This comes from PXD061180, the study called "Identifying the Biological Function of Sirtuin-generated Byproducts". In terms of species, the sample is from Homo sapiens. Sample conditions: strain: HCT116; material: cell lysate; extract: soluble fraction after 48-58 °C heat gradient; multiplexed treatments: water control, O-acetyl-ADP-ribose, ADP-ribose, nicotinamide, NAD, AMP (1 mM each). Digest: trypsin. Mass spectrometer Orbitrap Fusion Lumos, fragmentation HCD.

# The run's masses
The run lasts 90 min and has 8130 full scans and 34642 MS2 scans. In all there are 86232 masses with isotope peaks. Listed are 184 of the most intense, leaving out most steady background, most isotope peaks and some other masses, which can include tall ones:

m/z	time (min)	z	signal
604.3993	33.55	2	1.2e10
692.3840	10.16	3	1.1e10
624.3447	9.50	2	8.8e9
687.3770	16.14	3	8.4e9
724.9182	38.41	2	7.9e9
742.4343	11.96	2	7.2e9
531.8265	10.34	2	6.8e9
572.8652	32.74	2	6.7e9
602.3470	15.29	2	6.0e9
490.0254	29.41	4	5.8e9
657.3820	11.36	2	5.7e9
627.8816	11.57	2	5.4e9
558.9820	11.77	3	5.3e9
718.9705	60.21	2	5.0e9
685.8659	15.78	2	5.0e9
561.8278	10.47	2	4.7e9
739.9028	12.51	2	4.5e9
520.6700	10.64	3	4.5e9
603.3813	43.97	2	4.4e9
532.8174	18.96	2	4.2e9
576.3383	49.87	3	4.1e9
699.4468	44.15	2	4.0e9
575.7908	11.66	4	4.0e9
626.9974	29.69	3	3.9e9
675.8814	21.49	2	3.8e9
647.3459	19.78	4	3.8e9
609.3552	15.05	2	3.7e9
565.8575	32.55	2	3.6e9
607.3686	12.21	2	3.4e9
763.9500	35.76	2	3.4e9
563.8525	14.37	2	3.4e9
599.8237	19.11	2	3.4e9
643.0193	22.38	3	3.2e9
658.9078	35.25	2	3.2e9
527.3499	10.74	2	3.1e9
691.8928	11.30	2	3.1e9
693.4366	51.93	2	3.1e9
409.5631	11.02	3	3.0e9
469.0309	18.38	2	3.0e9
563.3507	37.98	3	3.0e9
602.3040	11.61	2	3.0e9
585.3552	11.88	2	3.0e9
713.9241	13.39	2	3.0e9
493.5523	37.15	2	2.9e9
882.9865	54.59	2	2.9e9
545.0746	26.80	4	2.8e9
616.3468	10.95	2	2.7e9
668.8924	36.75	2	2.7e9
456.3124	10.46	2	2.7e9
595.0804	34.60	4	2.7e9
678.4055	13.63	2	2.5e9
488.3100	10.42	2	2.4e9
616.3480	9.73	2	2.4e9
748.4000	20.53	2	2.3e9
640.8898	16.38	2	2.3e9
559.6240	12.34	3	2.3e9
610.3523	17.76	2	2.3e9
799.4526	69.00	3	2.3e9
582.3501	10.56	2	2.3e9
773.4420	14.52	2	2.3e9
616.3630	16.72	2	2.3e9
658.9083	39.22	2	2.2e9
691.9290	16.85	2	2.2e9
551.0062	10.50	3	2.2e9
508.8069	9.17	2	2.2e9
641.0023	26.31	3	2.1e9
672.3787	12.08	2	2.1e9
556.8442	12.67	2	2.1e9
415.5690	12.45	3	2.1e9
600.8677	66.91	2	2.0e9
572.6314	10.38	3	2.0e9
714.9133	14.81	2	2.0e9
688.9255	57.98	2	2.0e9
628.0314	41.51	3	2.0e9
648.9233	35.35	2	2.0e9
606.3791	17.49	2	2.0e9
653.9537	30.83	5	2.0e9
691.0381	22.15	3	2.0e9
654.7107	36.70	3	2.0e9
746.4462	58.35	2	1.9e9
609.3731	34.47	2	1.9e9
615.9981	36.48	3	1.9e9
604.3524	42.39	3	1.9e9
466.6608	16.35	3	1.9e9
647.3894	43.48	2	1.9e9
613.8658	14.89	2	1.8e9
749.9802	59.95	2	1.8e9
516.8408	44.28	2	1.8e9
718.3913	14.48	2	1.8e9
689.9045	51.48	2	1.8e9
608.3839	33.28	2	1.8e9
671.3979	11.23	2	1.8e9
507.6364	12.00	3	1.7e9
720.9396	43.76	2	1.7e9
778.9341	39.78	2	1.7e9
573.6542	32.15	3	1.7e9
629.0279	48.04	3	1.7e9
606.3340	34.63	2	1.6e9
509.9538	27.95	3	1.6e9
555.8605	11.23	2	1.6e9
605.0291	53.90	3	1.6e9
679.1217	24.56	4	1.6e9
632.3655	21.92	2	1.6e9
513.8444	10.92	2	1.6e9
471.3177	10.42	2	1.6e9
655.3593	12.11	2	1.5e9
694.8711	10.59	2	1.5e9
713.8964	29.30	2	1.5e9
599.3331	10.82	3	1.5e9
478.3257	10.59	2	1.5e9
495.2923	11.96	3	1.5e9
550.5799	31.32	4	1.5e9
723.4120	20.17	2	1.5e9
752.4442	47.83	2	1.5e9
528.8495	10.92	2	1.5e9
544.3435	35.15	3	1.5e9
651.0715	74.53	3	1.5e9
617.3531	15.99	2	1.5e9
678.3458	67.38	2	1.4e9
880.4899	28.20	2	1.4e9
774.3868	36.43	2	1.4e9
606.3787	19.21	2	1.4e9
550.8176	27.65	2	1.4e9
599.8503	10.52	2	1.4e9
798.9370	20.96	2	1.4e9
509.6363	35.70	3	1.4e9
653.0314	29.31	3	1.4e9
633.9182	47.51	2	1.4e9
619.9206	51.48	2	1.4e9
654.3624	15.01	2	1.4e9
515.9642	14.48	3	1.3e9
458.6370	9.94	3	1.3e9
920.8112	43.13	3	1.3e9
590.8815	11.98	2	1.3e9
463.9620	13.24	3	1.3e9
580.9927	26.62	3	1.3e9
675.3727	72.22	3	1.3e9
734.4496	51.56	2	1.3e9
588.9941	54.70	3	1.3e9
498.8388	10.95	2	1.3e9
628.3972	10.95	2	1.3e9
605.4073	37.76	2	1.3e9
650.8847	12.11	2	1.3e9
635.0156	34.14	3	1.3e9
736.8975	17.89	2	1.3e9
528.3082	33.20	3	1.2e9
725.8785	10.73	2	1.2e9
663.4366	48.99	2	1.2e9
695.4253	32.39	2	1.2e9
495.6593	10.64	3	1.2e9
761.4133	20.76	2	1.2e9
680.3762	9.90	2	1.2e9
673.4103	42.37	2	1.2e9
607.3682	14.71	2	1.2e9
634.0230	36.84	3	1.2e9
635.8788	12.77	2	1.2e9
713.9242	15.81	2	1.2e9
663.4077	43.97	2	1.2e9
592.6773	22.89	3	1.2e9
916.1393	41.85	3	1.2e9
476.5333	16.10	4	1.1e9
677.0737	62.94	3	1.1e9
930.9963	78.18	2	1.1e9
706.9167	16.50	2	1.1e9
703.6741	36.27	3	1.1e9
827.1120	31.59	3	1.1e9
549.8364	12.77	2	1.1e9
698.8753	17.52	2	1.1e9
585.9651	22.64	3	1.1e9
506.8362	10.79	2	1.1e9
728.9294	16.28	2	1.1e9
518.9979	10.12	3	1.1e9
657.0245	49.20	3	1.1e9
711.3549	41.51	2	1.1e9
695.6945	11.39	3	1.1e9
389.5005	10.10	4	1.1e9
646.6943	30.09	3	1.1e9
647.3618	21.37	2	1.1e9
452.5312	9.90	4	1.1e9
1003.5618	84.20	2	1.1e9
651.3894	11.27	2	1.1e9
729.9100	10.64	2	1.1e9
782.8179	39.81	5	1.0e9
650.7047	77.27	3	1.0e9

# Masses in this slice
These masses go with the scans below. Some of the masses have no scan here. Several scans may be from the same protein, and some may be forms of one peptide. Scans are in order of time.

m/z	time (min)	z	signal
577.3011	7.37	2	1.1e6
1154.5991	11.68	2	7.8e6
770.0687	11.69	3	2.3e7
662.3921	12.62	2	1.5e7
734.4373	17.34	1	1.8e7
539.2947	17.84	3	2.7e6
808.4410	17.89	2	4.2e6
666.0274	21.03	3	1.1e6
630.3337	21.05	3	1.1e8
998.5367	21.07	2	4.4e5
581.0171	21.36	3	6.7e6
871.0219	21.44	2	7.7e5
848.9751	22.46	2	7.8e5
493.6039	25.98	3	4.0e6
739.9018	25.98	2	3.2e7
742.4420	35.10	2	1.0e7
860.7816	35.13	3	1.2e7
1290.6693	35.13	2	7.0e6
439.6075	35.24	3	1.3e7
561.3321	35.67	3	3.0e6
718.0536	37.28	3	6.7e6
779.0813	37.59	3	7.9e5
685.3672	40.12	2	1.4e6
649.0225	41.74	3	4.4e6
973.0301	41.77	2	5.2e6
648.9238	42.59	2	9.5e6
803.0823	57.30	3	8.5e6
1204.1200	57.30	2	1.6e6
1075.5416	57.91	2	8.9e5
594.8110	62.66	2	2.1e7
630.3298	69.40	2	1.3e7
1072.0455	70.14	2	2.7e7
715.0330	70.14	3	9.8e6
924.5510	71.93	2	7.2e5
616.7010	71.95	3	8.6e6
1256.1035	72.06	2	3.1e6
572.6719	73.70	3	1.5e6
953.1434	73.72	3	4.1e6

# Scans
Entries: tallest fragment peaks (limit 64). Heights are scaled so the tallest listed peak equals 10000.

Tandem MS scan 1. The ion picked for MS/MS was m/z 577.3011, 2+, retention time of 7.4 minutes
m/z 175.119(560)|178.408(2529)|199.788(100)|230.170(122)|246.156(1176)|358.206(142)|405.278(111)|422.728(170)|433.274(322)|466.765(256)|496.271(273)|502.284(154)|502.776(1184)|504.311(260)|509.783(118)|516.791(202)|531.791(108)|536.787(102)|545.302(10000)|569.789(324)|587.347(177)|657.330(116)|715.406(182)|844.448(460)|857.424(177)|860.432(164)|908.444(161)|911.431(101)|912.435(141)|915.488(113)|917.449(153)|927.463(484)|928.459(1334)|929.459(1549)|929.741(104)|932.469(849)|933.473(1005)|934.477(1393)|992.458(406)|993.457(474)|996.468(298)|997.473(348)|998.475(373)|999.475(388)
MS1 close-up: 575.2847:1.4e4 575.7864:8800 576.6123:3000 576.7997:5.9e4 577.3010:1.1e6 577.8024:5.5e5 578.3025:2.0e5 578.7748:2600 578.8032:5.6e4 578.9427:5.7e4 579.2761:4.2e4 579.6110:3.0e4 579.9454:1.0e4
What each peak is: y1+ 175.12, y2+ 246.16, b1+ 433.27, b2+ 504.31, b5+ 908.44, y6-CH4SO+ 657.33, b3-CH4SO+ 587.35, b4-CH4SO+ 715.41, b5-CH4SO+ 844.45, b6-CH4SO+ 915.49, a1+ 405.28, prec-CH4SO++ 545.30
Suggested sequence: (tmtpro)-QAM(ox)QEAR (prob. 90%)
Source protein: Single-pass membrane and coiled-coil domain-containing protein 4 (SMCO4, Q9NRQ5)

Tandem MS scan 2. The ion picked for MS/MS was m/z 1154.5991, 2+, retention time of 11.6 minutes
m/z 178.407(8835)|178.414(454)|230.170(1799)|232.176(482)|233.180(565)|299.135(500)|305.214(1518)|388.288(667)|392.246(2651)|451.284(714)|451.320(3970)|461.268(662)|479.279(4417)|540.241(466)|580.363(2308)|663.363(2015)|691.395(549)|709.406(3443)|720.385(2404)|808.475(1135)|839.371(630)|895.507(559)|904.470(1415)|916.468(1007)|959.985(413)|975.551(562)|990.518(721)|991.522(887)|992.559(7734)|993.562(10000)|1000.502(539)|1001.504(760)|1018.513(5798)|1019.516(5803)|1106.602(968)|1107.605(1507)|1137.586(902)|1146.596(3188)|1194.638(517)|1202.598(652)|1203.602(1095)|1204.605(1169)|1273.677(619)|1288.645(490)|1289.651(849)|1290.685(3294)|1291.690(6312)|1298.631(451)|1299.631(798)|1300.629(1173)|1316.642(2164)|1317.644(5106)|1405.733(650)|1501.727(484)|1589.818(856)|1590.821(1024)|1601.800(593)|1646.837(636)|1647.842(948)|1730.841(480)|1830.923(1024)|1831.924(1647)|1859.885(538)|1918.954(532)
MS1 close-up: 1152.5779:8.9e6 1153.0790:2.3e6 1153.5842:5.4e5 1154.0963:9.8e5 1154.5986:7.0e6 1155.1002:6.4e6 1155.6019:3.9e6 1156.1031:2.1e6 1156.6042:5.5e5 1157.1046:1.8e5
What each peak is: y1+ 451.32, y2+ 580.36, y3+ 709.41, y4+ 808.48, y5+ 895.51, y6+ 992.56, y7+ 1106.60, y9+ 1290.69, b1+ 392.25, b2+ 479.28, b4+ 663.36, b5+ 720.39, b7+ 904.47, b8+ 1018.51, b10+ 1202.60, b11+ 1316.64, y3-H2O+ 691.40, b2-H2O+ 461.27, b8-H2O+ 1000.50, b11-H2O+ 1298.63, a2+ 451.28, a8+ 990.52, a11+ 1288.65, PSN internal 299.14, PSGPSN internal 540.24, intact tag 305.21, a8+ iso1 991.52, b8+ iso1 1019.52
Suggested sequence: (tmtpro)-SSPSGPSNPSNPSVEEK(tmtpro) (prob. 99%)
Source protein: BRI3-binding protein (BRI3BP, Q8WY22)

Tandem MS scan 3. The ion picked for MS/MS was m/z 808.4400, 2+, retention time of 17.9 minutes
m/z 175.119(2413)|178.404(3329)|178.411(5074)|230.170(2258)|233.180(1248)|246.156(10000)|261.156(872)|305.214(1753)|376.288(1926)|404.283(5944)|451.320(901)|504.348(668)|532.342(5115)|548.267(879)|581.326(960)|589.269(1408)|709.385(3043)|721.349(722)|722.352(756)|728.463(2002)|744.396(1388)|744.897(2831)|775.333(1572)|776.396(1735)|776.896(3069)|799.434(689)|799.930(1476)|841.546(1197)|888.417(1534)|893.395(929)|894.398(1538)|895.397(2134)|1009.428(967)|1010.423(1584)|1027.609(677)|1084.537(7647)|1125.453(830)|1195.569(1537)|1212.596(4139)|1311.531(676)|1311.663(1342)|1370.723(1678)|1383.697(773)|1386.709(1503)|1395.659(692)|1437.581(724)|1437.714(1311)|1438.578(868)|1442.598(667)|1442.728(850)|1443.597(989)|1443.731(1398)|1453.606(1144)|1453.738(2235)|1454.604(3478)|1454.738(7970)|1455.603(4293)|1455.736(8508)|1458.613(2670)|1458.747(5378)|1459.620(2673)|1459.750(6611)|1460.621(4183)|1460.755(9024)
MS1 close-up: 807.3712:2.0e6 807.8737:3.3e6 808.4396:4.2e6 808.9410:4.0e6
What each peak is: y1+ 175.12, y2+ 246.16, y6+ 589.27, y8+ 775.33, y9+ 888.42, y11+ 1084.54, y12+ 1212.60, b1+ 404.28, b2+ 532.34, b4+ 728.46, b5+ 841.55, b7+ 1027.61, b11+ 1370.72, y12-NH3+ 1195.57, a1+ 376.29, a2+ 504.35, prec-H2O++ 799.43, prec-NH3++ 799.93, intact tag 305.21
Suggested sequence: (tmtpro)-VQPVIGENGGDAR (prob. 99%)
Source protein: Oxysterol-binding protein 1 (OSBP, P22059)

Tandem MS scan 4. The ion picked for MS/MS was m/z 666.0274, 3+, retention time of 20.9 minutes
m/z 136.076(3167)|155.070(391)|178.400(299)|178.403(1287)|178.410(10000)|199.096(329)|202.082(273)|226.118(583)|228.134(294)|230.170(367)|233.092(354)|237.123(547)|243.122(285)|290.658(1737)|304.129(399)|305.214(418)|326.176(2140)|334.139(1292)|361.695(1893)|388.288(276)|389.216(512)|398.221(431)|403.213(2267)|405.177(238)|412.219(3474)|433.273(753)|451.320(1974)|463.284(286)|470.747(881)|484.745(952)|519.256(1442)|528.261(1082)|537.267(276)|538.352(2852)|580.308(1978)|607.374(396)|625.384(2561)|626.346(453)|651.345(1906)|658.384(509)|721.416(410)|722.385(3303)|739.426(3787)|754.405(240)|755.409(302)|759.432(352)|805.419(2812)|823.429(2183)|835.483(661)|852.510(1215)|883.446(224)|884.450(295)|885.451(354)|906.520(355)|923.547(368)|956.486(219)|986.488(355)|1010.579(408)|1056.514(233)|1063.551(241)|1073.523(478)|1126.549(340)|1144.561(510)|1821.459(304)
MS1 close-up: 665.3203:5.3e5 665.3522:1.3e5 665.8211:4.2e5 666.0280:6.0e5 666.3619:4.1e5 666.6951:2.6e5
What each peak is: y1+ 451.32, y2+ 538.35, y3+ 625.38, y4+ 739.43, y5+ 852.51, y6+ 923.55, y7+ 1010.58, b2+ 433.27, b3+ 580.31, b4+ 651.35, b5+ 722.39, b6+ 823.43, b7+ 986.49, b8+ 1073.52, b9+ 1144.56, y3-H2O+ 607.37, y4-H2O+ 721.42, y5-NH3+ 835.48, y6-NH3+ 906.52, b5-CH4SO+ 658.38, b6-CH4SO+ 759.43, b6-H2O+ 805.42, b9-H2O+ 1126.55, NS internal 202.08, LN internal 228.13, Imm-Y 136.08, intact tag 305.21
Suggested sequence: (tmtpro)-GAM(ox)AATYSALNSSK(tmtpro) (prob. 99%)
Source protein: Ribosomal protein S6 kinase alpha-1 (RPS6KA1, Q15418)

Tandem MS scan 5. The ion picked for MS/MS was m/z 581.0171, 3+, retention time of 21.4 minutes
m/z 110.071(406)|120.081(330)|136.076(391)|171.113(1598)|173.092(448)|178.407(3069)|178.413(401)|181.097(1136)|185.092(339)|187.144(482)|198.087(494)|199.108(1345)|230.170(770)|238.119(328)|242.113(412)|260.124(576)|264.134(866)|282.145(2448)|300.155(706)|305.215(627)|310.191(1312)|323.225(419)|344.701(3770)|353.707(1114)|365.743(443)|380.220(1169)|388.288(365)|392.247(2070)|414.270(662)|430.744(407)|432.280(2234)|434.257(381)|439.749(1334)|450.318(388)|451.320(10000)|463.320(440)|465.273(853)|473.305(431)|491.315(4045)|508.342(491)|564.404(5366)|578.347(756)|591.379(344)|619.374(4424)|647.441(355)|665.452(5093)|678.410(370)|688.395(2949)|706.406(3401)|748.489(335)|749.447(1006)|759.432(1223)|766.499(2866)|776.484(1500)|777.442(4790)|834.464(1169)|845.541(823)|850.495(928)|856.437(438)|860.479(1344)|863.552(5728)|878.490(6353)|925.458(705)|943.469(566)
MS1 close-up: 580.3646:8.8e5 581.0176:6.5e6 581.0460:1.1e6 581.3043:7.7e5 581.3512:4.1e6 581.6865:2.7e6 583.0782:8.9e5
What each peak is: y1+ 451.32, y2+ 564.40, y3+ 665.45, y4+ 766.50, y5+ 863.55, y5++ 432.28, b1+ 392.25, b2+ 491.32, b3+ 619.37, b4+ 706.41, b5+ 777.44, b6+ 878.49, y3-H2O+ 647.44, y4-H2O+ 748.49, y5-H2O+ 845.54, b2-H2O+ 473.31, b4-H2O+ 688.40, b5-H2O+ 759.43, b6-H2O+ 860.48, a2+ 463.32, a3+ 591.38, a4+ 678.41, a5+ 749.45, a6+ 850.50, TP-CO internal 171.11, AT internal 173.09, TP-H2O internal 181.10, TP internal 199.11, SAT-H2O internal 242.11, SAT internal 260.12, TPT-H2O internal 282.15, TPT internal 300.16, intact tag 305.22
Suggested sequence: (tmtpro)-SVQSATPTTIK(tmtpro) (prob. 99%)
Source protein: GA-binding protein alpha chain (GABPA, Q06546)

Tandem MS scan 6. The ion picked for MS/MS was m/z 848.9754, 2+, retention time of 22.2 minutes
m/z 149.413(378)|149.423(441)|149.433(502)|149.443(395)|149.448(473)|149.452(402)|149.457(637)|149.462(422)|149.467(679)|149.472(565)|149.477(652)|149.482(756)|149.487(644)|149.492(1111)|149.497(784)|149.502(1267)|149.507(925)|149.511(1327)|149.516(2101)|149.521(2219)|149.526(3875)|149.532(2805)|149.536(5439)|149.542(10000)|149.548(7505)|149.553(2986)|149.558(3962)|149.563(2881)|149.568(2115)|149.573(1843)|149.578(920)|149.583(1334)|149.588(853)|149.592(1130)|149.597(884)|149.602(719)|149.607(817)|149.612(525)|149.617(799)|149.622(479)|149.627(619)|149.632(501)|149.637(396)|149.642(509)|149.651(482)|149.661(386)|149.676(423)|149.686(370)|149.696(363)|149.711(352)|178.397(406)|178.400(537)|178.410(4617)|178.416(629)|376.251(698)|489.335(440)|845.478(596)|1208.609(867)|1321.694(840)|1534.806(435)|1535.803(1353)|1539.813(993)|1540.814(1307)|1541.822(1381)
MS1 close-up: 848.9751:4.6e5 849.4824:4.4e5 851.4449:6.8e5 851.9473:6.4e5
What each peak is: y16+ 1208.61, y17+ 1321.69, b1+ 376.25, b2+ 489.34, b8+ 845.48
Suggested sequence: (tmtpro)-ALGGGGAGPPVVGGGGGR (prob. 40%)
Source protein: Oxysterol-binding protein 1 (OSBP, P22059), if the peptide is right

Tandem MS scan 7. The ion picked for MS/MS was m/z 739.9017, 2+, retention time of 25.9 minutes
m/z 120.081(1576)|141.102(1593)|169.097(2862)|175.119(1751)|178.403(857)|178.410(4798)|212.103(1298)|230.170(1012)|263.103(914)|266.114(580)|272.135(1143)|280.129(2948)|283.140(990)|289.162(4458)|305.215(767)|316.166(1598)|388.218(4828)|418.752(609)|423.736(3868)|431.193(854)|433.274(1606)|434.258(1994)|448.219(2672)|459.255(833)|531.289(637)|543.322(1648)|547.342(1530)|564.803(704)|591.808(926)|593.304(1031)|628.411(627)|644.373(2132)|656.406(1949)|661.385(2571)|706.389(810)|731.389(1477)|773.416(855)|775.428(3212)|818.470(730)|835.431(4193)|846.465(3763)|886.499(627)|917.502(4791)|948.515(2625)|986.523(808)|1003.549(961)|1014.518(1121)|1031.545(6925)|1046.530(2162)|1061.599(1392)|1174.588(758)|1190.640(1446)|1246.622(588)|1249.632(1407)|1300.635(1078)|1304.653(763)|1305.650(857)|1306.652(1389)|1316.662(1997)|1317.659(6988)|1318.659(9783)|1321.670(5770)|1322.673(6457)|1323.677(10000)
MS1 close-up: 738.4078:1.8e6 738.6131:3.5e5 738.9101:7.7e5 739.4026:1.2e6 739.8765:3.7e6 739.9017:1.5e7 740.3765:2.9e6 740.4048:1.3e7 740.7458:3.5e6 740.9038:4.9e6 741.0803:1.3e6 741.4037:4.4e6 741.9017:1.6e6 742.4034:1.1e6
What each peak is: y1+ 175.12, y2+ 289.16, y4+ 531.29, y5+ 644.37, y6+ 773.42, y7+ 886.50, y8+ 1046.53, b1+ 433.27, b2+ 593.30, b3+ 706.39, b4+ 835.43, b5+ 948.52, b6+ 1061.60, b7+ 1190.64, y2-NH3+ 272.14, prec-NH3++ 731.39, intact tag 305.22
Suggested sequence: (tmtpro)-QC(cam)IEIIENR (prob. 99%)
Source protein: GA-binding protein subunit beta-1 (GABPB1, Q06547)

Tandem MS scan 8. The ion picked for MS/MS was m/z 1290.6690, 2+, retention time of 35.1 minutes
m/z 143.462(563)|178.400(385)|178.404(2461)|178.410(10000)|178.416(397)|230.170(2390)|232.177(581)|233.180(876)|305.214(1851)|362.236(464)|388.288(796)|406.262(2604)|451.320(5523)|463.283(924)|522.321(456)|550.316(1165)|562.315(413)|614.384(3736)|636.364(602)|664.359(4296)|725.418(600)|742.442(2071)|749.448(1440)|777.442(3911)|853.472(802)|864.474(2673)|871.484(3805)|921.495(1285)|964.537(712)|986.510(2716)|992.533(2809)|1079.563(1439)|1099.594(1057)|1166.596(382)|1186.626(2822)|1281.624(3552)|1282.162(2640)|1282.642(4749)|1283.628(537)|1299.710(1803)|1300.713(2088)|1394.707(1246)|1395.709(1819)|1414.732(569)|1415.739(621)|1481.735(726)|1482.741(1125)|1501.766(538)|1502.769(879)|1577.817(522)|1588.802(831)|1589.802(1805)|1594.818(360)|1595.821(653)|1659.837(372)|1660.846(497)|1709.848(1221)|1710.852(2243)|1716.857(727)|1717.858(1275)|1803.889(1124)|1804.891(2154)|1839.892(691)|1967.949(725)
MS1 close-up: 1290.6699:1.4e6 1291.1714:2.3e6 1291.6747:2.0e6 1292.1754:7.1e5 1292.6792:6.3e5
What each peak is: y1+ 451.32, y2+ 614.38, y3+ 742.44, y4+ 871.48, y5+ 986.51, y6+ 1099.59, y7+ 1186.63, y8+ 1299.71, y9+ 1414.73, y10+ 1501.77, y11+ 1588.80, y12+ 1659.84, y13+ 1716.86, y14+ 1803.89, b1+ 406.26, b2+ 463.28, b3+ 550.32, b4+ 664.36, b5+ 777.44, b6+ 864.47, b7+ 921.50, b8+ 992.53, b9+ 1079.56, b10+ 1166.60, b11+ 1281.62, b12+ 1394.71, b13+ 1481.74, b14+ 1594.82, b15+ 1709.85, y3-NH3+ 725.42, y4-H2O+ 853.47, a3+ 522.32, a4+ 636.36, a5+ 749.45, a8+ 964.54, prec-NH3++ 1282.16, intact tag 305.21, y8+ iso1 1300.71, b12+ iso1 1395.71, y9+ iso1 1415.74, b13+ iso1 1482.74, y10+ iso1 1502.77, b14+ iso1 1595.82, y12+ iso1 1660.85, b15+ iso1 1710.85, y13+ iso1 1717.86, y14+ iso1 1804.89
Suggested sequence: (tmtpro)-TGSNISGASSDISLDEQYK(tmtpro) (prob. 99%)
Source protein: Oxysterol-binding protein 1 (OSBP, P22059)

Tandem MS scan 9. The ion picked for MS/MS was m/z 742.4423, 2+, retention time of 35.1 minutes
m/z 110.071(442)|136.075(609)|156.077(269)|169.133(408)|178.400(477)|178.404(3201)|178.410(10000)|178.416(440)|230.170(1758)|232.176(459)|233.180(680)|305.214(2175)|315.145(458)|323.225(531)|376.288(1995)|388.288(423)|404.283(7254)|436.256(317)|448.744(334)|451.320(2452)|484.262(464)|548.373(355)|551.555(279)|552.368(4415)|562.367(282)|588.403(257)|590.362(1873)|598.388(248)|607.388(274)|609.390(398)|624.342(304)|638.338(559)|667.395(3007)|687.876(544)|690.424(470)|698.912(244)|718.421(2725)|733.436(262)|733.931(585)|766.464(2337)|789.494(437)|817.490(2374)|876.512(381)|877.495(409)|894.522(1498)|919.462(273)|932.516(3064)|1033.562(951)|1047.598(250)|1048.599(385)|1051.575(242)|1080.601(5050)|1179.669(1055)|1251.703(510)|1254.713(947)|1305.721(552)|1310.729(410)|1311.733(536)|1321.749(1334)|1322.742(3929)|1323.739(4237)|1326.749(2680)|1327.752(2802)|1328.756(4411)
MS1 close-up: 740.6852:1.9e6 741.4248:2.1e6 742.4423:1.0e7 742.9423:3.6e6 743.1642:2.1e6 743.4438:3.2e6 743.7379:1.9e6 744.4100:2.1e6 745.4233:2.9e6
What each peak is: y1+ 451.32, y2+ 552.37, y3+ 667.40, y4+ 766.46, y5+ 894.52, y6+ 1080.60, b1+ 404.28, b2+ 590.36, b3+ 718.42, b4+ 817.49, b5+ 932.52, b6+ 1033.56, y5-H2O+ 876.51, y5-NH3+ 877.50, a1+ 376.29, a2+ 562.37, a3+ 690.42, a4+ 789.49, prec-H2O++ 733.44, prec-NH3++ 733.93, WQ internal 315.15, intact tag 305.21
Suggested sequence: (tmtpro)-VWQVDTK(tmtpro) (prob. 99%)
Source protein: Angio-associated migratory cell protein (AAMP, Q13685)

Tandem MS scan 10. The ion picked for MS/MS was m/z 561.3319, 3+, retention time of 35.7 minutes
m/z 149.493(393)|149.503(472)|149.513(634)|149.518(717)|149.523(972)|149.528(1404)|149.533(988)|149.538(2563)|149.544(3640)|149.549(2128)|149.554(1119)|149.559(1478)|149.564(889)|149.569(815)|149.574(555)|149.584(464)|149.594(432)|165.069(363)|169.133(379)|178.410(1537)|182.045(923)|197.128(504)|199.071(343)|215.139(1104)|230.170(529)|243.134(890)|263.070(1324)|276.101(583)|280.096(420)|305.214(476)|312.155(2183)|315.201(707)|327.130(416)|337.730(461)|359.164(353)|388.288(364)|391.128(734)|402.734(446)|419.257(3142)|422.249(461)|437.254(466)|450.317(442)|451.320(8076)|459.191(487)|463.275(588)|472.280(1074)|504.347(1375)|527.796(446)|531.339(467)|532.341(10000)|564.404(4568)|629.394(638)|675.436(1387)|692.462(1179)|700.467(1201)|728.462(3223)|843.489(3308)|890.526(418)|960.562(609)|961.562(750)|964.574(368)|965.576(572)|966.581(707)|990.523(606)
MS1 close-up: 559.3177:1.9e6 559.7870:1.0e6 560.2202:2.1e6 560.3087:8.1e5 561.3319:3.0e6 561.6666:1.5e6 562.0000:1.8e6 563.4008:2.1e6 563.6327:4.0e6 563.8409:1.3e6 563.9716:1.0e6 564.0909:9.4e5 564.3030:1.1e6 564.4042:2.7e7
What each peak is: y1+ 451.32, y2+ 564.40, y3+ 692.46, b1+ 419.26, b2+ 532.34, b3+ 629.39, b4+ 728.46, b5+ 843.49, b6+ 990.52, y3-NH3+ 675.44, y5-CH4SO+ 890.53, a2+ 504.35, a4+ 700.47, PV-CO internal 169.13, PV internal 197.13, DM(ox) internal 263.07, M(ox)Q internal 276.10, PVD internal 312.16, DM(ox)Q internal 391.13, PVDM(ox) internal 459.19, intact tag 305.21
Suggested sequence: (tmtpro)-NLPVDM(ox)QLK(tmtpro) (prob. 99%)
Source protein: Protein Spindly (SPDL1, Q96EA4)

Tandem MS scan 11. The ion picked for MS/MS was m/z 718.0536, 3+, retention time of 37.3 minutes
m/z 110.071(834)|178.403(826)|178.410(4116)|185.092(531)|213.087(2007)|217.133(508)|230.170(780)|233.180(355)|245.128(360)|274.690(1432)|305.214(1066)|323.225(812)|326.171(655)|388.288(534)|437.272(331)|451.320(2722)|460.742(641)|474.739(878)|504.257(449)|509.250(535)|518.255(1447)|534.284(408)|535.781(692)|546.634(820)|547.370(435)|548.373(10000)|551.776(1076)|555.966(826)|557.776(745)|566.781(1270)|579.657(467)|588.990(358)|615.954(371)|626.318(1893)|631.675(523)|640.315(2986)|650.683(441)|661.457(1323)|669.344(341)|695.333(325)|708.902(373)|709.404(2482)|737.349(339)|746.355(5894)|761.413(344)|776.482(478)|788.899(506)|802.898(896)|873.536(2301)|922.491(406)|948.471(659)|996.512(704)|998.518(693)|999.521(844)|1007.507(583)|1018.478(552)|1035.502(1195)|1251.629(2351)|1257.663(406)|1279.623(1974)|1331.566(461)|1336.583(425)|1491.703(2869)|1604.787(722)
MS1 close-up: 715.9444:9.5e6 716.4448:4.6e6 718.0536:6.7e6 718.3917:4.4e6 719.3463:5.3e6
What each peak is: y1+ 451.32, y2+ 548.37, y2++ 274.69, y3+ 661.46, y4+ 776.48, y5+ 873.54, y5++ 437.27, b5+ 948.47, b5++ 474.74, b6+ 1035.50, b6++ 518.26, b7++ 566.78, b8+ 1279.62, b8++ 640.32, b10+ 1491.70, b10++ 746.36, b11+ 1604.79, b11++ 802.90, b6-NH3+ 1018.48, b6-H2O++ 509.25, b7-H2O++ 557.78, b10-H2O++ 737.35, a6+ 1007.51, a8+ 1251.63, SP internal 185.09, PD internal 213.09, PF-CO internal 217.13, PF internal 245.13, PDI internal 326.17, intact tag 305.21
Suggested sequence: (tmtpro)-RDENESPFPDIPK(tmtpro) (prob. 99%)
Source protein: Protein mono-ADP-ribosyltransferase PARP4 (PARP4, Q9UKK3)

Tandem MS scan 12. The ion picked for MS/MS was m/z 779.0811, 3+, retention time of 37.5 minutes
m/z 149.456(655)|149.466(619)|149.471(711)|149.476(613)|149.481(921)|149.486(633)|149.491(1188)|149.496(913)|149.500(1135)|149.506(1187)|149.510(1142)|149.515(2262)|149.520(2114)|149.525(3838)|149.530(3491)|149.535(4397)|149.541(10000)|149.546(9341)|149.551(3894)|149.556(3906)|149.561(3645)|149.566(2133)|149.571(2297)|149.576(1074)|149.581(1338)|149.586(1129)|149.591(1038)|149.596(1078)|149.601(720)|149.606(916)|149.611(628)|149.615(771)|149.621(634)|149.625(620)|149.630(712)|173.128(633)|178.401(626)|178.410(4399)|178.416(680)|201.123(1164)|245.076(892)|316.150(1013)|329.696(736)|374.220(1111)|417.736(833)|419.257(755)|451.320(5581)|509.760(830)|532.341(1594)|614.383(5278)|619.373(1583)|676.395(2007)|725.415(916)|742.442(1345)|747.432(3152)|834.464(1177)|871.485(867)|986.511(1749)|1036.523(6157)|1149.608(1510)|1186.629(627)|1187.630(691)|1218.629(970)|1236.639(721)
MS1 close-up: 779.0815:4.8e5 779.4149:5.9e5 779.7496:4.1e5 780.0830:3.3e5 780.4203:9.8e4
Relative to scan 8, the neutral mass is about 245.10 Da lighter. Recurring here: scan 8's y1+, y2+, y3+, y4+, y5+ and y7+. Moved by the same mass: that scan's b4+ to 419.26 (b1+ here), b5+ to 532.34 (b2+ here), b6+ to 619.37 (b3+ here), b7+ to 676.40 (b4+ here), b8+ to 747.43 (b5+ here).
What each peak is: y1+ 451.32, y2+ 614.38, y3+ 742.44, y4+ 871.49, y5+ 986.51, y7+ 1186.63, b1+ 419.26, b2+ 532.34, b3+ 619.37, b4+ 676.40, b5+ 747.43, b6+ 834.46, b8+ 1036.52, b9+ 1149.61, b10+ 1236.64, y3-NH3+ 725.42, b10-H2O+ 1218.63, SDI internal 316.15, y7+ iso1 1187.63
Suggested sequence: (tmtpro)-NISGASSDISLDEQYK(tmtpro) (prob. 99%)
Source protein: Oxysterol-binding protein 1 (OSBP, P22059)

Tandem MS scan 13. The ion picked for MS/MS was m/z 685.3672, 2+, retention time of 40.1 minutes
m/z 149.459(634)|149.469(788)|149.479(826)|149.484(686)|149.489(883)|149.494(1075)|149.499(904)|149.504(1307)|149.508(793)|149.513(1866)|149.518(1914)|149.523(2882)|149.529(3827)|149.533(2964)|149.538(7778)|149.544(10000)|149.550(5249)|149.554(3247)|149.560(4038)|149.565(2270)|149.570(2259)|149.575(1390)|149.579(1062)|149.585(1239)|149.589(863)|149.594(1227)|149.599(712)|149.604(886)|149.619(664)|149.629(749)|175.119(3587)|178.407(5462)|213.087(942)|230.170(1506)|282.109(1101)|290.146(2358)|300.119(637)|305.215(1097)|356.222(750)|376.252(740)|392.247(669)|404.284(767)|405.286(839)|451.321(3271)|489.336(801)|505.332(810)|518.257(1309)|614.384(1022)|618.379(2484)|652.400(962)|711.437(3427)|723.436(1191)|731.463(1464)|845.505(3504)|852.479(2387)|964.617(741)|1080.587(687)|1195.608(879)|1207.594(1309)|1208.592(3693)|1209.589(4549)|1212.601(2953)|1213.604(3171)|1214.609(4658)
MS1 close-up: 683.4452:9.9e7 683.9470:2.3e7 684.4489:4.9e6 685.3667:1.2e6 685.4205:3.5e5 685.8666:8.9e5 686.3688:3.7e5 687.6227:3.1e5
What each peak is: y1+ 175.12, y2+ 290.15, y4+ 518.26, b1+ 392.25, b2+ 505.33, b3+ 652.40, b4+ 723.44, b5+ 852.48, b7+ 1080.59, b8+ 1195.61, intact tag 305.22
Suggested sequence: (tmtpro)-SLFAEVEDR (prob. 90%)
Source protein: Protein Spindly (SPDL1, Q96EA4)

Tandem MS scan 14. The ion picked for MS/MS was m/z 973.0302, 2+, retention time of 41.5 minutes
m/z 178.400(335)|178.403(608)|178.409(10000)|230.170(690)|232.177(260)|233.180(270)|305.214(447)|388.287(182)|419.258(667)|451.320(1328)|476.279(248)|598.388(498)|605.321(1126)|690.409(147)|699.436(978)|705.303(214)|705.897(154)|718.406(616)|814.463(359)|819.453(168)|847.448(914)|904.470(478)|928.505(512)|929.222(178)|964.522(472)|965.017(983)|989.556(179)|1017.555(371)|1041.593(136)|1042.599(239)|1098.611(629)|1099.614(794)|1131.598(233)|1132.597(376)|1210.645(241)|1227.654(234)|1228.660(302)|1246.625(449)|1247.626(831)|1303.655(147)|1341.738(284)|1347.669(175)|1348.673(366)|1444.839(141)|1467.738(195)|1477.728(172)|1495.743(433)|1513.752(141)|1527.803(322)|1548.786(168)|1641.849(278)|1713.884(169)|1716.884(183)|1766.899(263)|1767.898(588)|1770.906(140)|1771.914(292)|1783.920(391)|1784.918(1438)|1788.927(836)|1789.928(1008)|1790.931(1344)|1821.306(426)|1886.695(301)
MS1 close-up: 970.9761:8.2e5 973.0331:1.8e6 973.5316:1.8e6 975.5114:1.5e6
What each peak is: y1+ 451.32, y2+ 598.39, y3+ 699.44, y4+ 814.46, y5+ 928.51, y6+ 1041.59, y7+ 1098.61, y8+ 1227.65, b1+ 419.26, b2+ 476.28, b3+ 605.32, b4+ 718.41, b5+ 847.45, b6+ 904.47, b7+ 1017.56, b8+ 1131.60, b9+ 1246.63, b10+ 1347.67, a4+ 690.41, a5+ 819.45, a7+ 989.56, prec-NH3++ 964.52, intact tag 305.21, prec-NH3++ iso1 965.02, y7+ iso1 1099.61, y8+ iso1 1228.66
Suggested sequence: (tmtpro)-NGEIEGLNDTFK(tmtpro) (prob. 99%)
Source protein: Acidic leucine-rich nuclear phosphoprotein 32 family member E (ANP32E, Q9BTT0)

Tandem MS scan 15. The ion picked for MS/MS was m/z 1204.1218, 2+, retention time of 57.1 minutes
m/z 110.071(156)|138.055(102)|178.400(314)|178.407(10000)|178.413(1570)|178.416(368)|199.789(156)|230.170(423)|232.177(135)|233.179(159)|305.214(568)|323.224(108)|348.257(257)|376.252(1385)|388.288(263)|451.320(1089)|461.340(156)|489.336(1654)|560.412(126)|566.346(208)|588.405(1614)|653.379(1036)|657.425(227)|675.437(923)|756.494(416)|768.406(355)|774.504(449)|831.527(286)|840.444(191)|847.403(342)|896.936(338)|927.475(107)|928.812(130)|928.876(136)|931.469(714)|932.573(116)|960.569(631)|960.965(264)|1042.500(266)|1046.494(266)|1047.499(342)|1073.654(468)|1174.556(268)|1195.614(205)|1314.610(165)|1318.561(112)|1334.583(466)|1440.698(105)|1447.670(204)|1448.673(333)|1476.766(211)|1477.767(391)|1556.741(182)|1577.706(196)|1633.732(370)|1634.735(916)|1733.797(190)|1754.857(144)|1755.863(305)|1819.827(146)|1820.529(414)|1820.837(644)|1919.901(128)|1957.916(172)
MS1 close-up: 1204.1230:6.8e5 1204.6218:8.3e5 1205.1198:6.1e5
What each peak is: y1+ 451.32, y2+ 566.35, y3+ 653.38, y4+ 768.41, y5+ 931.47, y6+ 1046.49, y7+ 1174.56, y8+ 1334.58, y9+ 1447.67, y11+ 1633.73, y13+ 1819.83, b1+ 376.25, b2+ 489.34, b3+ 588.41, b4+ 675.44, b5+ 774.50, b6+ 831.53, b7+ 960.57, b8+ 1073.65, b11+ 1476.77, b13+ 1754.86, b4-H2O+ 657.43, b5-H2O+ 756.49, a1+ 348.26, a2+ 461.34, a3+ 560.41, a7+ 932.57, prec-NH3++ 1195.61, intact tag 305.21, y6+ iso1 1047.50, y9+ iso1 1448.67
Suggested sequence: (tmtpro)-ALVSVGEIC(cam)QDYDSDK(tmtpro) (prob. 99%)
Source protein: Copine-7 (CPNE7, Q9UBL6)

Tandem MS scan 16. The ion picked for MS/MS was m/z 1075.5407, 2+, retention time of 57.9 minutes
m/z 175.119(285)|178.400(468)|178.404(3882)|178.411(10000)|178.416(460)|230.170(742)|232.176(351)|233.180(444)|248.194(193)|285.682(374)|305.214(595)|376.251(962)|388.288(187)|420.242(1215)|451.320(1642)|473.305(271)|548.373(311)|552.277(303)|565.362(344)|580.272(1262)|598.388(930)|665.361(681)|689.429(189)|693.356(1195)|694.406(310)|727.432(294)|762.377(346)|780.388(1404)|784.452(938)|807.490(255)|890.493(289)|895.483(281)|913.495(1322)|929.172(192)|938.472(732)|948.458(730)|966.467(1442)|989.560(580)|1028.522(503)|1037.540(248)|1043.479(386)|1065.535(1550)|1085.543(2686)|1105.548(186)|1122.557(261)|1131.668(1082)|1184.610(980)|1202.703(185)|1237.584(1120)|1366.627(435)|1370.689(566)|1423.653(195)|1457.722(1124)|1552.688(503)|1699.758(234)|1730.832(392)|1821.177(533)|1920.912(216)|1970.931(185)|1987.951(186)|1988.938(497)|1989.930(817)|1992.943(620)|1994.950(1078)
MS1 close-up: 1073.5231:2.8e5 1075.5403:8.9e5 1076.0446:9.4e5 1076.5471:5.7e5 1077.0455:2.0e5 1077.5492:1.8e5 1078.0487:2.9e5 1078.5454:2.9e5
What each peak is: y1+ 451.32, y2+ 598.39, y3+ 727.43, y4+ 784.45, y5+ 913.50, y6+ 1028.52, y7+ 1085.54, y8+ 1184.61, y9+ 1370.69, y10+ 1457.72, y12+ 1730.83, b1+ 420.24, b2+ 580.27, b3+ 693.36, b4+ 780.39, b5+ 966.47, b6+ 1065.54, b7+ 1122.56, b8+ 1237.58, b9+ 1366.63, b10+ 1423.65, b11+ 1552.69, b12+ 1699.76, y5-H2O+ 895.48, b4-H2O+ 762.38, b5-H2O+ 948.46, a2+ 552.28, a3+ 665.36, a5+ 938.47, a6+ 1037.54, intact tag 305.21
Suggested sequence: (tmtpro)-DC(cam)ISWVGDEGEFK(tmtpro) (prob. 99%)
Source protein: GA-binding protein alpha chain (GABPA, Q06546)

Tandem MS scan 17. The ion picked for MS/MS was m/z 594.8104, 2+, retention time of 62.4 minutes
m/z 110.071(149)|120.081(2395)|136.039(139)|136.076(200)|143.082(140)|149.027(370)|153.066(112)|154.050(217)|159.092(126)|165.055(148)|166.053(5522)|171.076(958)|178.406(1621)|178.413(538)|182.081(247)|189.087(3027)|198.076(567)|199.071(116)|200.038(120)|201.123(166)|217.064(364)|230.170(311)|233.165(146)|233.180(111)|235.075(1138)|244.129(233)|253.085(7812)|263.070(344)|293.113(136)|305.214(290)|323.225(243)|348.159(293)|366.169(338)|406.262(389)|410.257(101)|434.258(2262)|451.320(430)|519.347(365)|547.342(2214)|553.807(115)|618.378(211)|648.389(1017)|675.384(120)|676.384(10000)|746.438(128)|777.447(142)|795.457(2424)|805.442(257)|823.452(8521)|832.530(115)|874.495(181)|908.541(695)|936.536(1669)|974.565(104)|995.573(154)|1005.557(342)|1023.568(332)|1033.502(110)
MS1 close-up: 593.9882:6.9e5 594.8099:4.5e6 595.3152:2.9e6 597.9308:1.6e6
What each peak is: y1+ 166.05, y2+ 253.09, y3+ 366.17, b1+ 434.26, b2+ 547.34, b3+ 676.38, b4+ 823.45, b5+ 936.54, b6+ 1023.57, y2-CH4SO+ 189.09, y2-H2O+ 235.08, y3-H2O+ 348.16, b4-H2O+ 805.44, b6-H2O+ 1005.56, a1+ 406.26, a2+ 519.35, a3+ 648.39, a4+ 795.46, a5+ 908.54, a6+ 995.57, LS internal 201.12, Imm-F 120.08, intact tag 305.21
Suggested sequence: (tmtpro)-ELEFLSM(ox) (prob. 99%)
Source protein: Acidic leucine-rich nuclear phosphoprotein 32 family member E (ANP32E, Q9BTT0)

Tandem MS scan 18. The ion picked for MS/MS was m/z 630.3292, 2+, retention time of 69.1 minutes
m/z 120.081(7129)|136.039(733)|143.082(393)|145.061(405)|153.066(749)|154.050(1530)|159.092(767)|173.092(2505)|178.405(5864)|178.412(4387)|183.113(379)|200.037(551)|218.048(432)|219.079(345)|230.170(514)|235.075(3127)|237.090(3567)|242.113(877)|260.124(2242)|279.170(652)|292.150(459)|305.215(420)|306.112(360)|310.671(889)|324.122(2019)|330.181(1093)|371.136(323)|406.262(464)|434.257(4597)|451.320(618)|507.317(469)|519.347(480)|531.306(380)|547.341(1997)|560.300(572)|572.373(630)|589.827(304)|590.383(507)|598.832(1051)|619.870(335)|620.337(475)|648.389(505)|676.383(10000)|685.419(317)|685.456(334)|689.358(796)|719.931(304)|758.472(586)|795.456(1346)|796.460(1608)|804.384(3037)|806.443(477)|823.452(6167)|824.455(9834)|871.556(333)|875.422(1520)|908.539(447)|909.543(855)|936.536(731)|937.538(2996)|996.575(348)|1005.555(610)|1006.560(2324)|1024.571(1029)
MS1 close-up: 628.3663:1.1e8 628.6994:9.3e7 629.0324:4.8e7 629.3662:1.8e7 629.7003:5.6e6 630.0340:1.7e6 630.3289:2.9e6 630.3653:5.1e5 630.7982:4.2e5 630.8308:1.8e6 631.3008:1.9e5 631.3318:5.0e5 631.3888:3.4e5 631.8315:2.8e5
Compared with scan 17, this peptide measures about 71.04 Da heavier. Recurring here: that scan's b1+, b2+, b3+, b4+ and b5+. Shifted by that mass: scan 17's y1+ to 237.09 (y2+ here), y2+ to 324.12 (y3+ here).
What each peak is: y2+ 237.09, y3+ 324.12, b1+ 434.26, b2+ 547.34, b3+ 676.38, b4+ 823.45, b5+ 936.54, y2-CH4SO+ 173.09, y2-H2O+ 219.08, y3-CH4SO+ 260.12, y3-H2O+ 306.11, b6-H2O+ 1005.56, a1+ 406.26, a2+ 519.35, a3+ 648.39, a4+ 795.46, a5+ 908.54, Imm-F 120.08, intact tag 305.22
Suggested sequence: (tmtpro)-ELEFLSM(ox)A (prob. 99%)
Source protein: Acidic leucine-rich nuclear phosphoprotein 32 family member E (ANP32E, Q9BTT0)

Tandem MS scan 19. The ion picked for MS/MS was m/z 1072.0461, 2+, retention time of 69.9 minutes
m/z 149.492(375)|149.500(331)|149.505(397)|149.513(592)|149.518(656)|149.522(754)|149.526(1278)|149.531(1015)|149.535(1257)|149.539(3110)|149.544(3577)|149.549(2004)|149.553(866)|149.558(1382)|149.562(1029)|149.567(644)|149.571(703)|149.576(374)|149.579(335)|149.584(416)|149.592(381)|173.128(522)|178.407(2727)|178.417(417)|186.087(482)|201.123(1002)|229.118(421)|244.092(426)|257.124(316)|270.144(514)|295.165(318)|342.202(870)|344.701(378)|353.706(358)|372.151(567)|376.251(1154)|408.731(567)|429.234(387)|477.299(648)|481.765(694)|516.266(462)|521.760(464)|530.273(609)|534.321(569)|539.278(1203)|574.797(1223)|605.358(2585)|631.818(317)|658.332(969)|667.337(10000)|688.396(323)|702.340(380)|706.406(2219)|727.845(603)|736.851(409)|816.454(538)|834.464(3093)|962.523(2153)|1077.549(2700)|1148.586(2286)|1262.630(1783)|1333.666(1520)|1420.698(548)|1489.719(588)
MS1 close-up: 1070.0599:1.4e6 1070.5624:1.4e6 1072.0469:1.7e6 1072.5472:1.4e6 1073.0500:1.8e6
What each peak is: y2+ 295.17, b1+ 376.25, b2+ 477.30, b3+ 534.32, b4+ 605.36, b5+ 706.41, b6+ 834.46, b7+ 962.52, b8+ 1077.55, b9+ 1148.59, b10+ 1262.63, b11+ 1333.67, b12+ 1420.70, b5-H2O+ 688.40, b6-H2O+ 816.45, b13-H2O+ 1489.72, ANA internal 257.12, LLD internal 342.20, QQD internal 372.15, SLLD internal 429.23
Suggested sequence: (tmtpro)-ATGATQQDANASSLLDIY (prob. 99%)
Source protein: Nucleolar and coiled-body phosphoprotein 1 (NOLC1, Q14978)

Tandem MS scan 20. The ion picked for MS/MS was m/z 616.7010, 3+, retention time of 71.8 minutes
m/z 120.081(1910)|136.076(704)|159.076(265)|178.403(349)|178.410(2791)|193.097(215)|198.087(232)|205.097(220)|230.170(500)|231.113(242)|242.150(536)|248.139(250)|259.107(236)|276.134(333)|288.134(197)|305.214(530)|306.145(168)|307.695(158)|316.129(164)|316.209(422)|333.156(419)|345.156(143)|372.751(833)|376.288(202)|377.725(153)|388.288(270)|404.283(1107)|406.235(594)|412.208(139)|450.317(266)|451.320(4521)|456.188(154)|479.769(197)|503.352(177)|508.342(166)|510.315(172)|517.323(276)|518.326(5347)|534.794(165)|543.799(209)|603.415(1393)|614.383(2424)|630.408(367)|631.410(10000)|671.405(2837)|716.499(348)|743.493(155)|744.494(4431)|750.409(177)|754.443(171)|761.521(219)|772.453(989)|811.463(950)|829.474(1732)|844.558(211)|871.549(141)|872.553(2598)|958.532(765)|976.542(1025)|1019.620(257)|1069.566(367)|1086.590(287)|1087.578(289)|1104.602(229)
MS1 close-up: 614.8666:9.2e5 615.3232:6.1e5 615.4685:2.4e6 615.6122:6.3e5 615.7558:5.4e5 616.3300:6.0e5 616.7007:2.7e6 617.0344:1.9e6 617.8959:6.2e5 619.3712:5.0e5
What each peak is: y1+ 451.32, y2+ 614.38, y2++ 307.70, y3+ 671.41, y4+ 772.45, y5+ 829.47, y6+ 976.54, y7+ 1104.60, b1+ 404.28, b2+ 518.33, b3+ 631.41, b4+ 744.49, b5+ 872.55, b6+ 1019.62, y4-H2O+ 754.44, y4-H2O++ 377.73, y5-H2O+ 811.46, y5-H2O++ 406.24, y6-H2O+ 958.53, y6-H2O++ 479.77, y7-H2O+ 1086.59, y7-NH3+ 1087.58, y7-H2O++ 543.80, a1+ 376.29, a3+ 603.42, a4+ 716.50, a5+ 844.56, GT internal 159.08, FG internal 205.10, IQ internal 242.15, QF-CO internal 248.14, QF internal 276.13, FGT-H2O internal 288.13, FGT internal 306.15, QFG internal 333.16, Imm-F 120.08, Imm-Y 136.08, intact tag 305.21
Suggested sequence: (tmtpro)-VNIIQFGTGYK(tmtpro) (prob. 99%)
Source protein: Protein mono-ADP-ribosyltransferase PARP4 (PARP4, Q9UKK3)

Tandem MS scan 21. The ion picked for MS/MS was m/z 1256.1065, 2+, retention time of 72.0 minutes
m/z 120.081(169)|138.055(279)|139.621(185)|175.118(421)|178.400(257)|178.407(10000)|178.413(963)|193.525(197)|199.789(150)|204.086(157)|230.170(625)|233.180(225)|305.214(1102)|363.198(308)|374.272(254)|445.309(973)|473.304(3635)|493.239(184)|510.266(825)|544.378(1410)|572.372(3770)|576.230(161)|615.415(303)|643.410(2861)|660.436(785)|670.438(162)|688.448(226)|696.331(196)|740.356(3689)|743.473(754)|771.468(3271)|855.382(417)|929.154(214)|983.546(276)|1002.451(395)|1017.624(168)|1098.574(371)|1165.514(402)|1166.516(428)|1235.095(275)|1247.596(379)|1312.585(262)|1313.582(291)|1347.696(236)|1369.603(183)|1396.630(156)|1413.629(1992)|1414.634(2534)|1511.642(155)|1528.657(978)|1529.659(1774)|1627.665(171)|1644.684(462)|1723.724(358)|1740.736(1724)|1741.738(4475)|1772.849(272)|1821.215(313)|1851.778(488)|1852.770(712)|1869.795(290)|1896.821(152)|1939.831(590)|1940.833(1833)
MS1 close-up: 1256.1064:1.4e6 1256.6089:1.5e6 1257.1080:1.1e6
What each peak is: y1+ 175.12, y3+ 363.20, y4+ 510.27, y6+ 740.36, y7+ 855.38, y8+ 1002.45, y9+ 1165.51, y10+ 1312.59, y11+ 1413.63, y12+ 1528.66, y14+ 1740.74, y16+ 1939.83, b2+ 473.30, b3+ 572.37, b4+ 643.41, b5+ 771.47, b7+ 983.55, b8+ 1098.57, y4-NH3+ 493.24, y12-NH3+ 1511.64, y14-NH3+ 1723.72, y15-NH3+ 1851.78, a1+ 374.27, a2+ 445.31, a3+ 544.38, a4+ 615.42, a5+ 743.47, prec-NH3++ 1247.60, PDDTF internal 576.23, Imm-F 120.08, intact tag 305.21, y9+ iso1 1166.52, y10+ iso1 1313.58, y11+ iso1 1414.63, y12+ iso1 1529.66, y15-NH3+ iso1 1852.77
Suggested sequence: (tmtpro)-PAVAQPDDTFYFDTEFTSR (prob. 99%)
Source protein: Ribosomal protein S6 kinase alpha-1 (RPS6KA1, Q15418)

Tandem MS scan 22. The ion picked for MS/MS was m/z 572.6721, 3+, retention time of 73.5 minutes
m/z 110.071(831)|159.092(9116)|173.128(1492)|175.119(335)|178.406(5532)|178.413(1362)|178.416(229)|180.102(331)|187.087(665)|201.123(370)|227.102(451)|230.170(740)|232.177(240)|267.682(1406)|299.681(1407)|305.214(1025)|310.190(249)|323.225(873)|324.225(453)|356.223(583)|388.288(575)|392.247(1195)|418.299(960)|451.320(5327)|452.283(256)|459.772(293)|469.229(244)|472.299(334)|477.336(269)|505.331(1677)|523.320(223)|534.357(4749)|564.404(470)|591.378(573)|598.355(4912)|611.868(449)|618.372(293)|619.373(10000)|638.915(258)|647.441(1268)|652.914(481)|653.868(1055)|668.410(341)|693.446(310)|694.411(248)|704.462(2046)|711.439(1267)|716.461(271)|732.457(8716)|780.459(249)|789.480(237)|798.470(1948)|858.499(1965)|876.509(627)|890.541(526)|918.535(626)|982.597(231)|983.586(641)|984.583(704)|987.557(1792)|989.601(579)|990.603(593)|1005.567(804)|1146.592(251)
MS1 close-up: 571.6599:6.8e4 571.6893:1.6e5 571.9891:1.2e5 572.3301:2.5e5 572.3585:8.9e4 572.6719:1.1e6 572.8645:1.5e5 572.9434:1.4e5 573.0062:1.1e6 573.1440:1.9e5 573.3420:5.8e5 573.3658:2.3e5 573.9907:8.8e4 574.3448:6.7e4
What each peak is: y1+ 451.32, y2+ 598.36, y2++ 299.68, y3+ 711.44, y3++ 356.22, y4+ 798.47, b1+ 392.25, b2+ 505.33, b3+ 619.37, b4+ 732.46, b5+ 918.54, b6+ 1005.57, y2-CH4SO+ 534.36, y2-CH4SO++ 267.68, y3-CH4SO+ 647.44, y3-NH3+ 694.41, y3-CH4SO++ 324.23, y4-H2O+ 780.46, b6-H2O+ 987.56, a2+ 477.34, a3+ 591.38, a4+ 704.46, a5+ 890.54, prec++ 858.50, SI-CO internal 173.13, SI internal 201.12, Imm-W 159.09, intact tag 305.21
Suggested sequence: (tmtpro)-SLNLWSIM(ox)K(tmtpro) (prob. 99%)
Source protein: Oxysterol-binding protein 1 (OSBP, P22059) (or a close relative)

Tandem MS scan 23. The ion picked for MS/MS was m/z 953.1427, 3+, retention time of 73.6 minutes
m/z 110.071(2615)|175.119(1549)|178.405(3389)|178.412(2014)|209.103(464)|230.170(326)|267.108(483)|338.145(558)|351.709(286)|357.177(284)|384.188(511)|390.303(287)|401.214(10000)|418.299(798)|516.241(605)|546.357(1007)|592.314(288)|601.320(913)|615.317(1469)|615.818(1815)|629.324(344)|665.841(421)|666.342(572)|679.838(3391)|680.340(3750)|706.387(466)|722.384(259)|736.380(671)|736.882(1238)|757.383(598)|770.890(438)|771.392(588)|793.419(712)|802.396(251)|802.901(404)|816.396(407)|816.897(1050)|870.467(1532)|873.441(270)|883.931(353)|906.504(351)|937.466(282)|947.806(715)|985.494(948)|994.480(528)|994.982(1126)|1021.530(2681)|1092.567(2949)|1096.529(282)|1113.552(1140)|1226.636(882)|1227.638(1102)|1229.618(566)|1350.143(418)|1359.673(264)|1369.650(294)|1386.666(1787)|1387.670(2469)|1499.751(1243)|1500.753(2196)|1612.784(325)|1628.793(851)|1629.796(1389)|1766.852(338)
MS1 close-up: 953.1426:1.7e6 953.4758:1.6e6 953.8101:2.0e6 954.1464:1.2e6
What each peak is: y1+ 175.12, y3+ 401.21, y4+ 516.24, y5+ 629.32, y6+ 757.38, y7+ 870.47, y8+ 985.49, y9+ 1113.55, y10+ 1226.64, y11+ 1386.67, y12+ 1499.75, y13+ 1628.79, b1+ 418.30, b2+ 546.36, b3+ 706.39, b4+ 793.42, b5+ 906.50, b6+ 1021.53, b7+ 1092.57, b8+ 1229.62, b8++ 615.32, b9++ 679.84, b10++ 736.38, b11++ 816.40, b14++ 994.48, y3-NH3+ 384.19, y9-NH3+ 1096.53, y11-NH3+ 1369.65, a1+ 390.30, AH internal 209.10, HE internal 267.11, AHE internal 338.15, LQD internal 357.18, Imm-H 110.07, b8++ iso1 615.82, b9++ iso1 680.34, b14++ iso1 994.98, y10+ iso1 1227.64, y11+ iso1 1387.67, y12+ iso1 1500.75, y13+ iso1 1629.80
Suggested sequence: (tmtpro)-LQC(cam)SLDAHEIC(cam)LQDIQLDPER (prob. 99%)
Source protein: GA-binding protein alpha chain (GABPA, Q06546)

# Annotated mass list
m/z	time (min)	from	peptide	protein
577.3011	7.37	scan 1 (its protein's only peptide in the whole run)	(tmtpro)-QAM(ox)QEAR	SMCO4 (rests on one peptide)
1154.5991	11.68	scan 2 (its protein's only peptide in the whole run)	(tmtpro)-SSPSGPSNPSNPSVEEK(tmtpro)	BRI3BP (rests on one peptide)
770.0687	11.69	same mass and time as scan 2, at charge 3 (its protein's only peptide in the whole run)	(tmtpro)-SSPSGPSNPSNPSVEEK(tmtpro)	BRI3BP (rests on one peptide)
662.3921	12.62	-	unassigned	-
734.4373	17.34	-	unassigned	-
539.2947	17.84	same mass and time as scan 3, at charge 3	(tmtpro)-VQPVIGENGGDAR	OSBP
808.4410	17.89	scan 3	(tmtpro)-VQPVIGENGGDAR	OSBP
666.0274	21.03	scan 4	(tmtpro)-GAM(ox)AATYSALNSSK(tmtpro)	RPS6KA1
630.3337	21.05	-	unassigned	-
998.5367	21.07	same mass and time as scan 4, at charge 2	(tmtpro)-GAM(ox)AATYSALNSSK(tmtpro)	RPS6KA1
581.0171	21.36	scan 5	(tmtpro)-SVQSATPTTIK(tmtpro)	GABPA
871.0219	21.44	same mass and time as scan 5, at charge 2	(tmtpro)-SVQSATPTTIK(tmtpro)	GABPA
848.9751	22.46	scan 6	(tmtpro)-ALGGGGAGPPVVGGGGGR (only a guess)	OSBP, if the peptide is right
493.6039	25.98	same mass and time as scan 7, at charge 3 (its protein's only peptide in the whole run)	(tmtpro)-QC(cam)IEIIENR	GABPB1 (rests on one peptide)
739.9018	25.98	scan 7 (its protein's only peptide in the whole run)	(tmtpro)-QC(cam)IEIIENR	GABPB1 (rests on one peptide)
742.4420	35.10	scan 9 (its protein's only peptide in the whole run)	(tmtpro)-VWQVDTK(tmtpro)	AAMP (rests on one peptide)
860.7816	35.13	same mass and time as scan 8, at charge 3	(tmtpro)-TGSNISGASSDISLDEQYK(tmtpro)	OSBP
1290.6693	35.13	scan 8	(tmtpro)-TGSNISGASSDISLDEQYK(tmtpro)	OSBP
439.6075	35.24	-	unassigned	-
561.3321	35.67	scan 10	(tmtpro)-NLPVDM(ox)QLK(tmtpro)	SPDL1
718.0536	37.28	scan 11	(tmtpro)-RDENESPFPDIPK(tmtpro)	PARP4
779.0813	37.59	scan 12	(tmtpro)-NISGASSDISLDEQYK(tmtpro)	OSBP
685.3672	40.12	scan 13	(tmtpro)-SLFAEVEDR	SPDL1
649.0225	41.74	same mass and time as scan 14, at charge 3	(tmtpro)-NGEIEGLNDTFK(tmtpro)	ANP32E
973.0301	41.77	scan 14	(tmtpro)-NGEIEGLNDTFK(tmtpro)	ANP32E
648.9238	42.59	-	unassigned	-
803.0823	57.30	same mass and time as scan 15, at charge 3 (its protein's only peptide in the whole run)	(tmtpro)-ALVSVGEIC(cam)QDYDSDK(tmtpro)	CPNE7 (rests on one peptide)
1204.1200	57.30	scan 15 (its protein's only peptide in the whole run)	(tmtpro)-ALVSVGEIC(cam)QDYDSDK(tmtpro)	CPNE7 (rests on one peptide)
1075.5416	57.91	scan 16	(tmtpro)-DC(cam)ISWVGDEGEFK(tmtpro)	GABPA
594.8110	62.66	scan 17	(tmtpro)-ELEFLSM(ox)	ANP32E
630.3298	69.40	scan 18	(tmtpro)-ELEFLSM(ox)A	ANP32E
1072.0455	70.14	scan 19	(tmtpro)-ATGATQQDANASSLLDIY	NOLC1
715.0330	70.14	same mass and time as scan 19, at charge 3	(tmtpro)-ATGATQQDANASSLLDIY	NOLC1
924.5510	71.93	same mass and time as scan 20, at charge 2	(tmtpro)-VNIIQFGTGYK(tmtpro)	PARP4
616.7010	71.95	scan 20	(tmtpro)-VNIIQFGTGYK(tmtpro)	PARP4
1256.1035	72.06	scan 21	(tmtpro)-PAVAQPDDTFYFDTEFTSR	RPS6KA1
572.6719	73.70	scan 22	(tmtpro)-SLNLWSIM(ox)K(tmtpro)	OSBP (or a close relative)
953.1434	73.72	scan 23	(tmtpro)-LQC(cam)SLDAHEIC(cam)LQDIQLDPER	GABPA

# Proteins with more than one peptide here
- Scans 3, 8, 12 and 22: 4 peptides of Oxysterol-binding protein 1 (OSBP, P22059). These scans cover residues 377-395, 416-424 and 655-667 of its 807 residues. 1 of the peptides could also come from a close relative. Scan 6 may belong here too.
- Scans 4 and 21: 2 peptides of Ribosomal protein S6 kinase alpha-1 (RPS6KA1, Q15418). These scans cover residues 340-358 and 696-709 of its 735 residues.
- Scans 5, 16 and 23: 3 peptides of GA-binding protein alpha chain (GABPA, Q06546). These scans cover residues 59-79, 275-285 and 337-349 of its 454 residues.
- Scans 10 and 13: 2 peptides of Protein Spindly (SPDL1, Q96EA4). These scans cover residues 256-264 and 519-527 of its 605 residues.
- Scans 11 and 20: 2 peptides of Protein mono-ADP-ribosyltransferase PARP4 (PARP4, Q9UKK3). These scans cover residues 912-922 and 1181-1193 of its 1724 residues.
- Scans 14, 17 and 18: 3 peptides of Acidic leucine-rich nuclear phosphoprotein 32 family member E (ANP32E, Q9BTT0). These scans cover residues 31-50 of its 268 residues.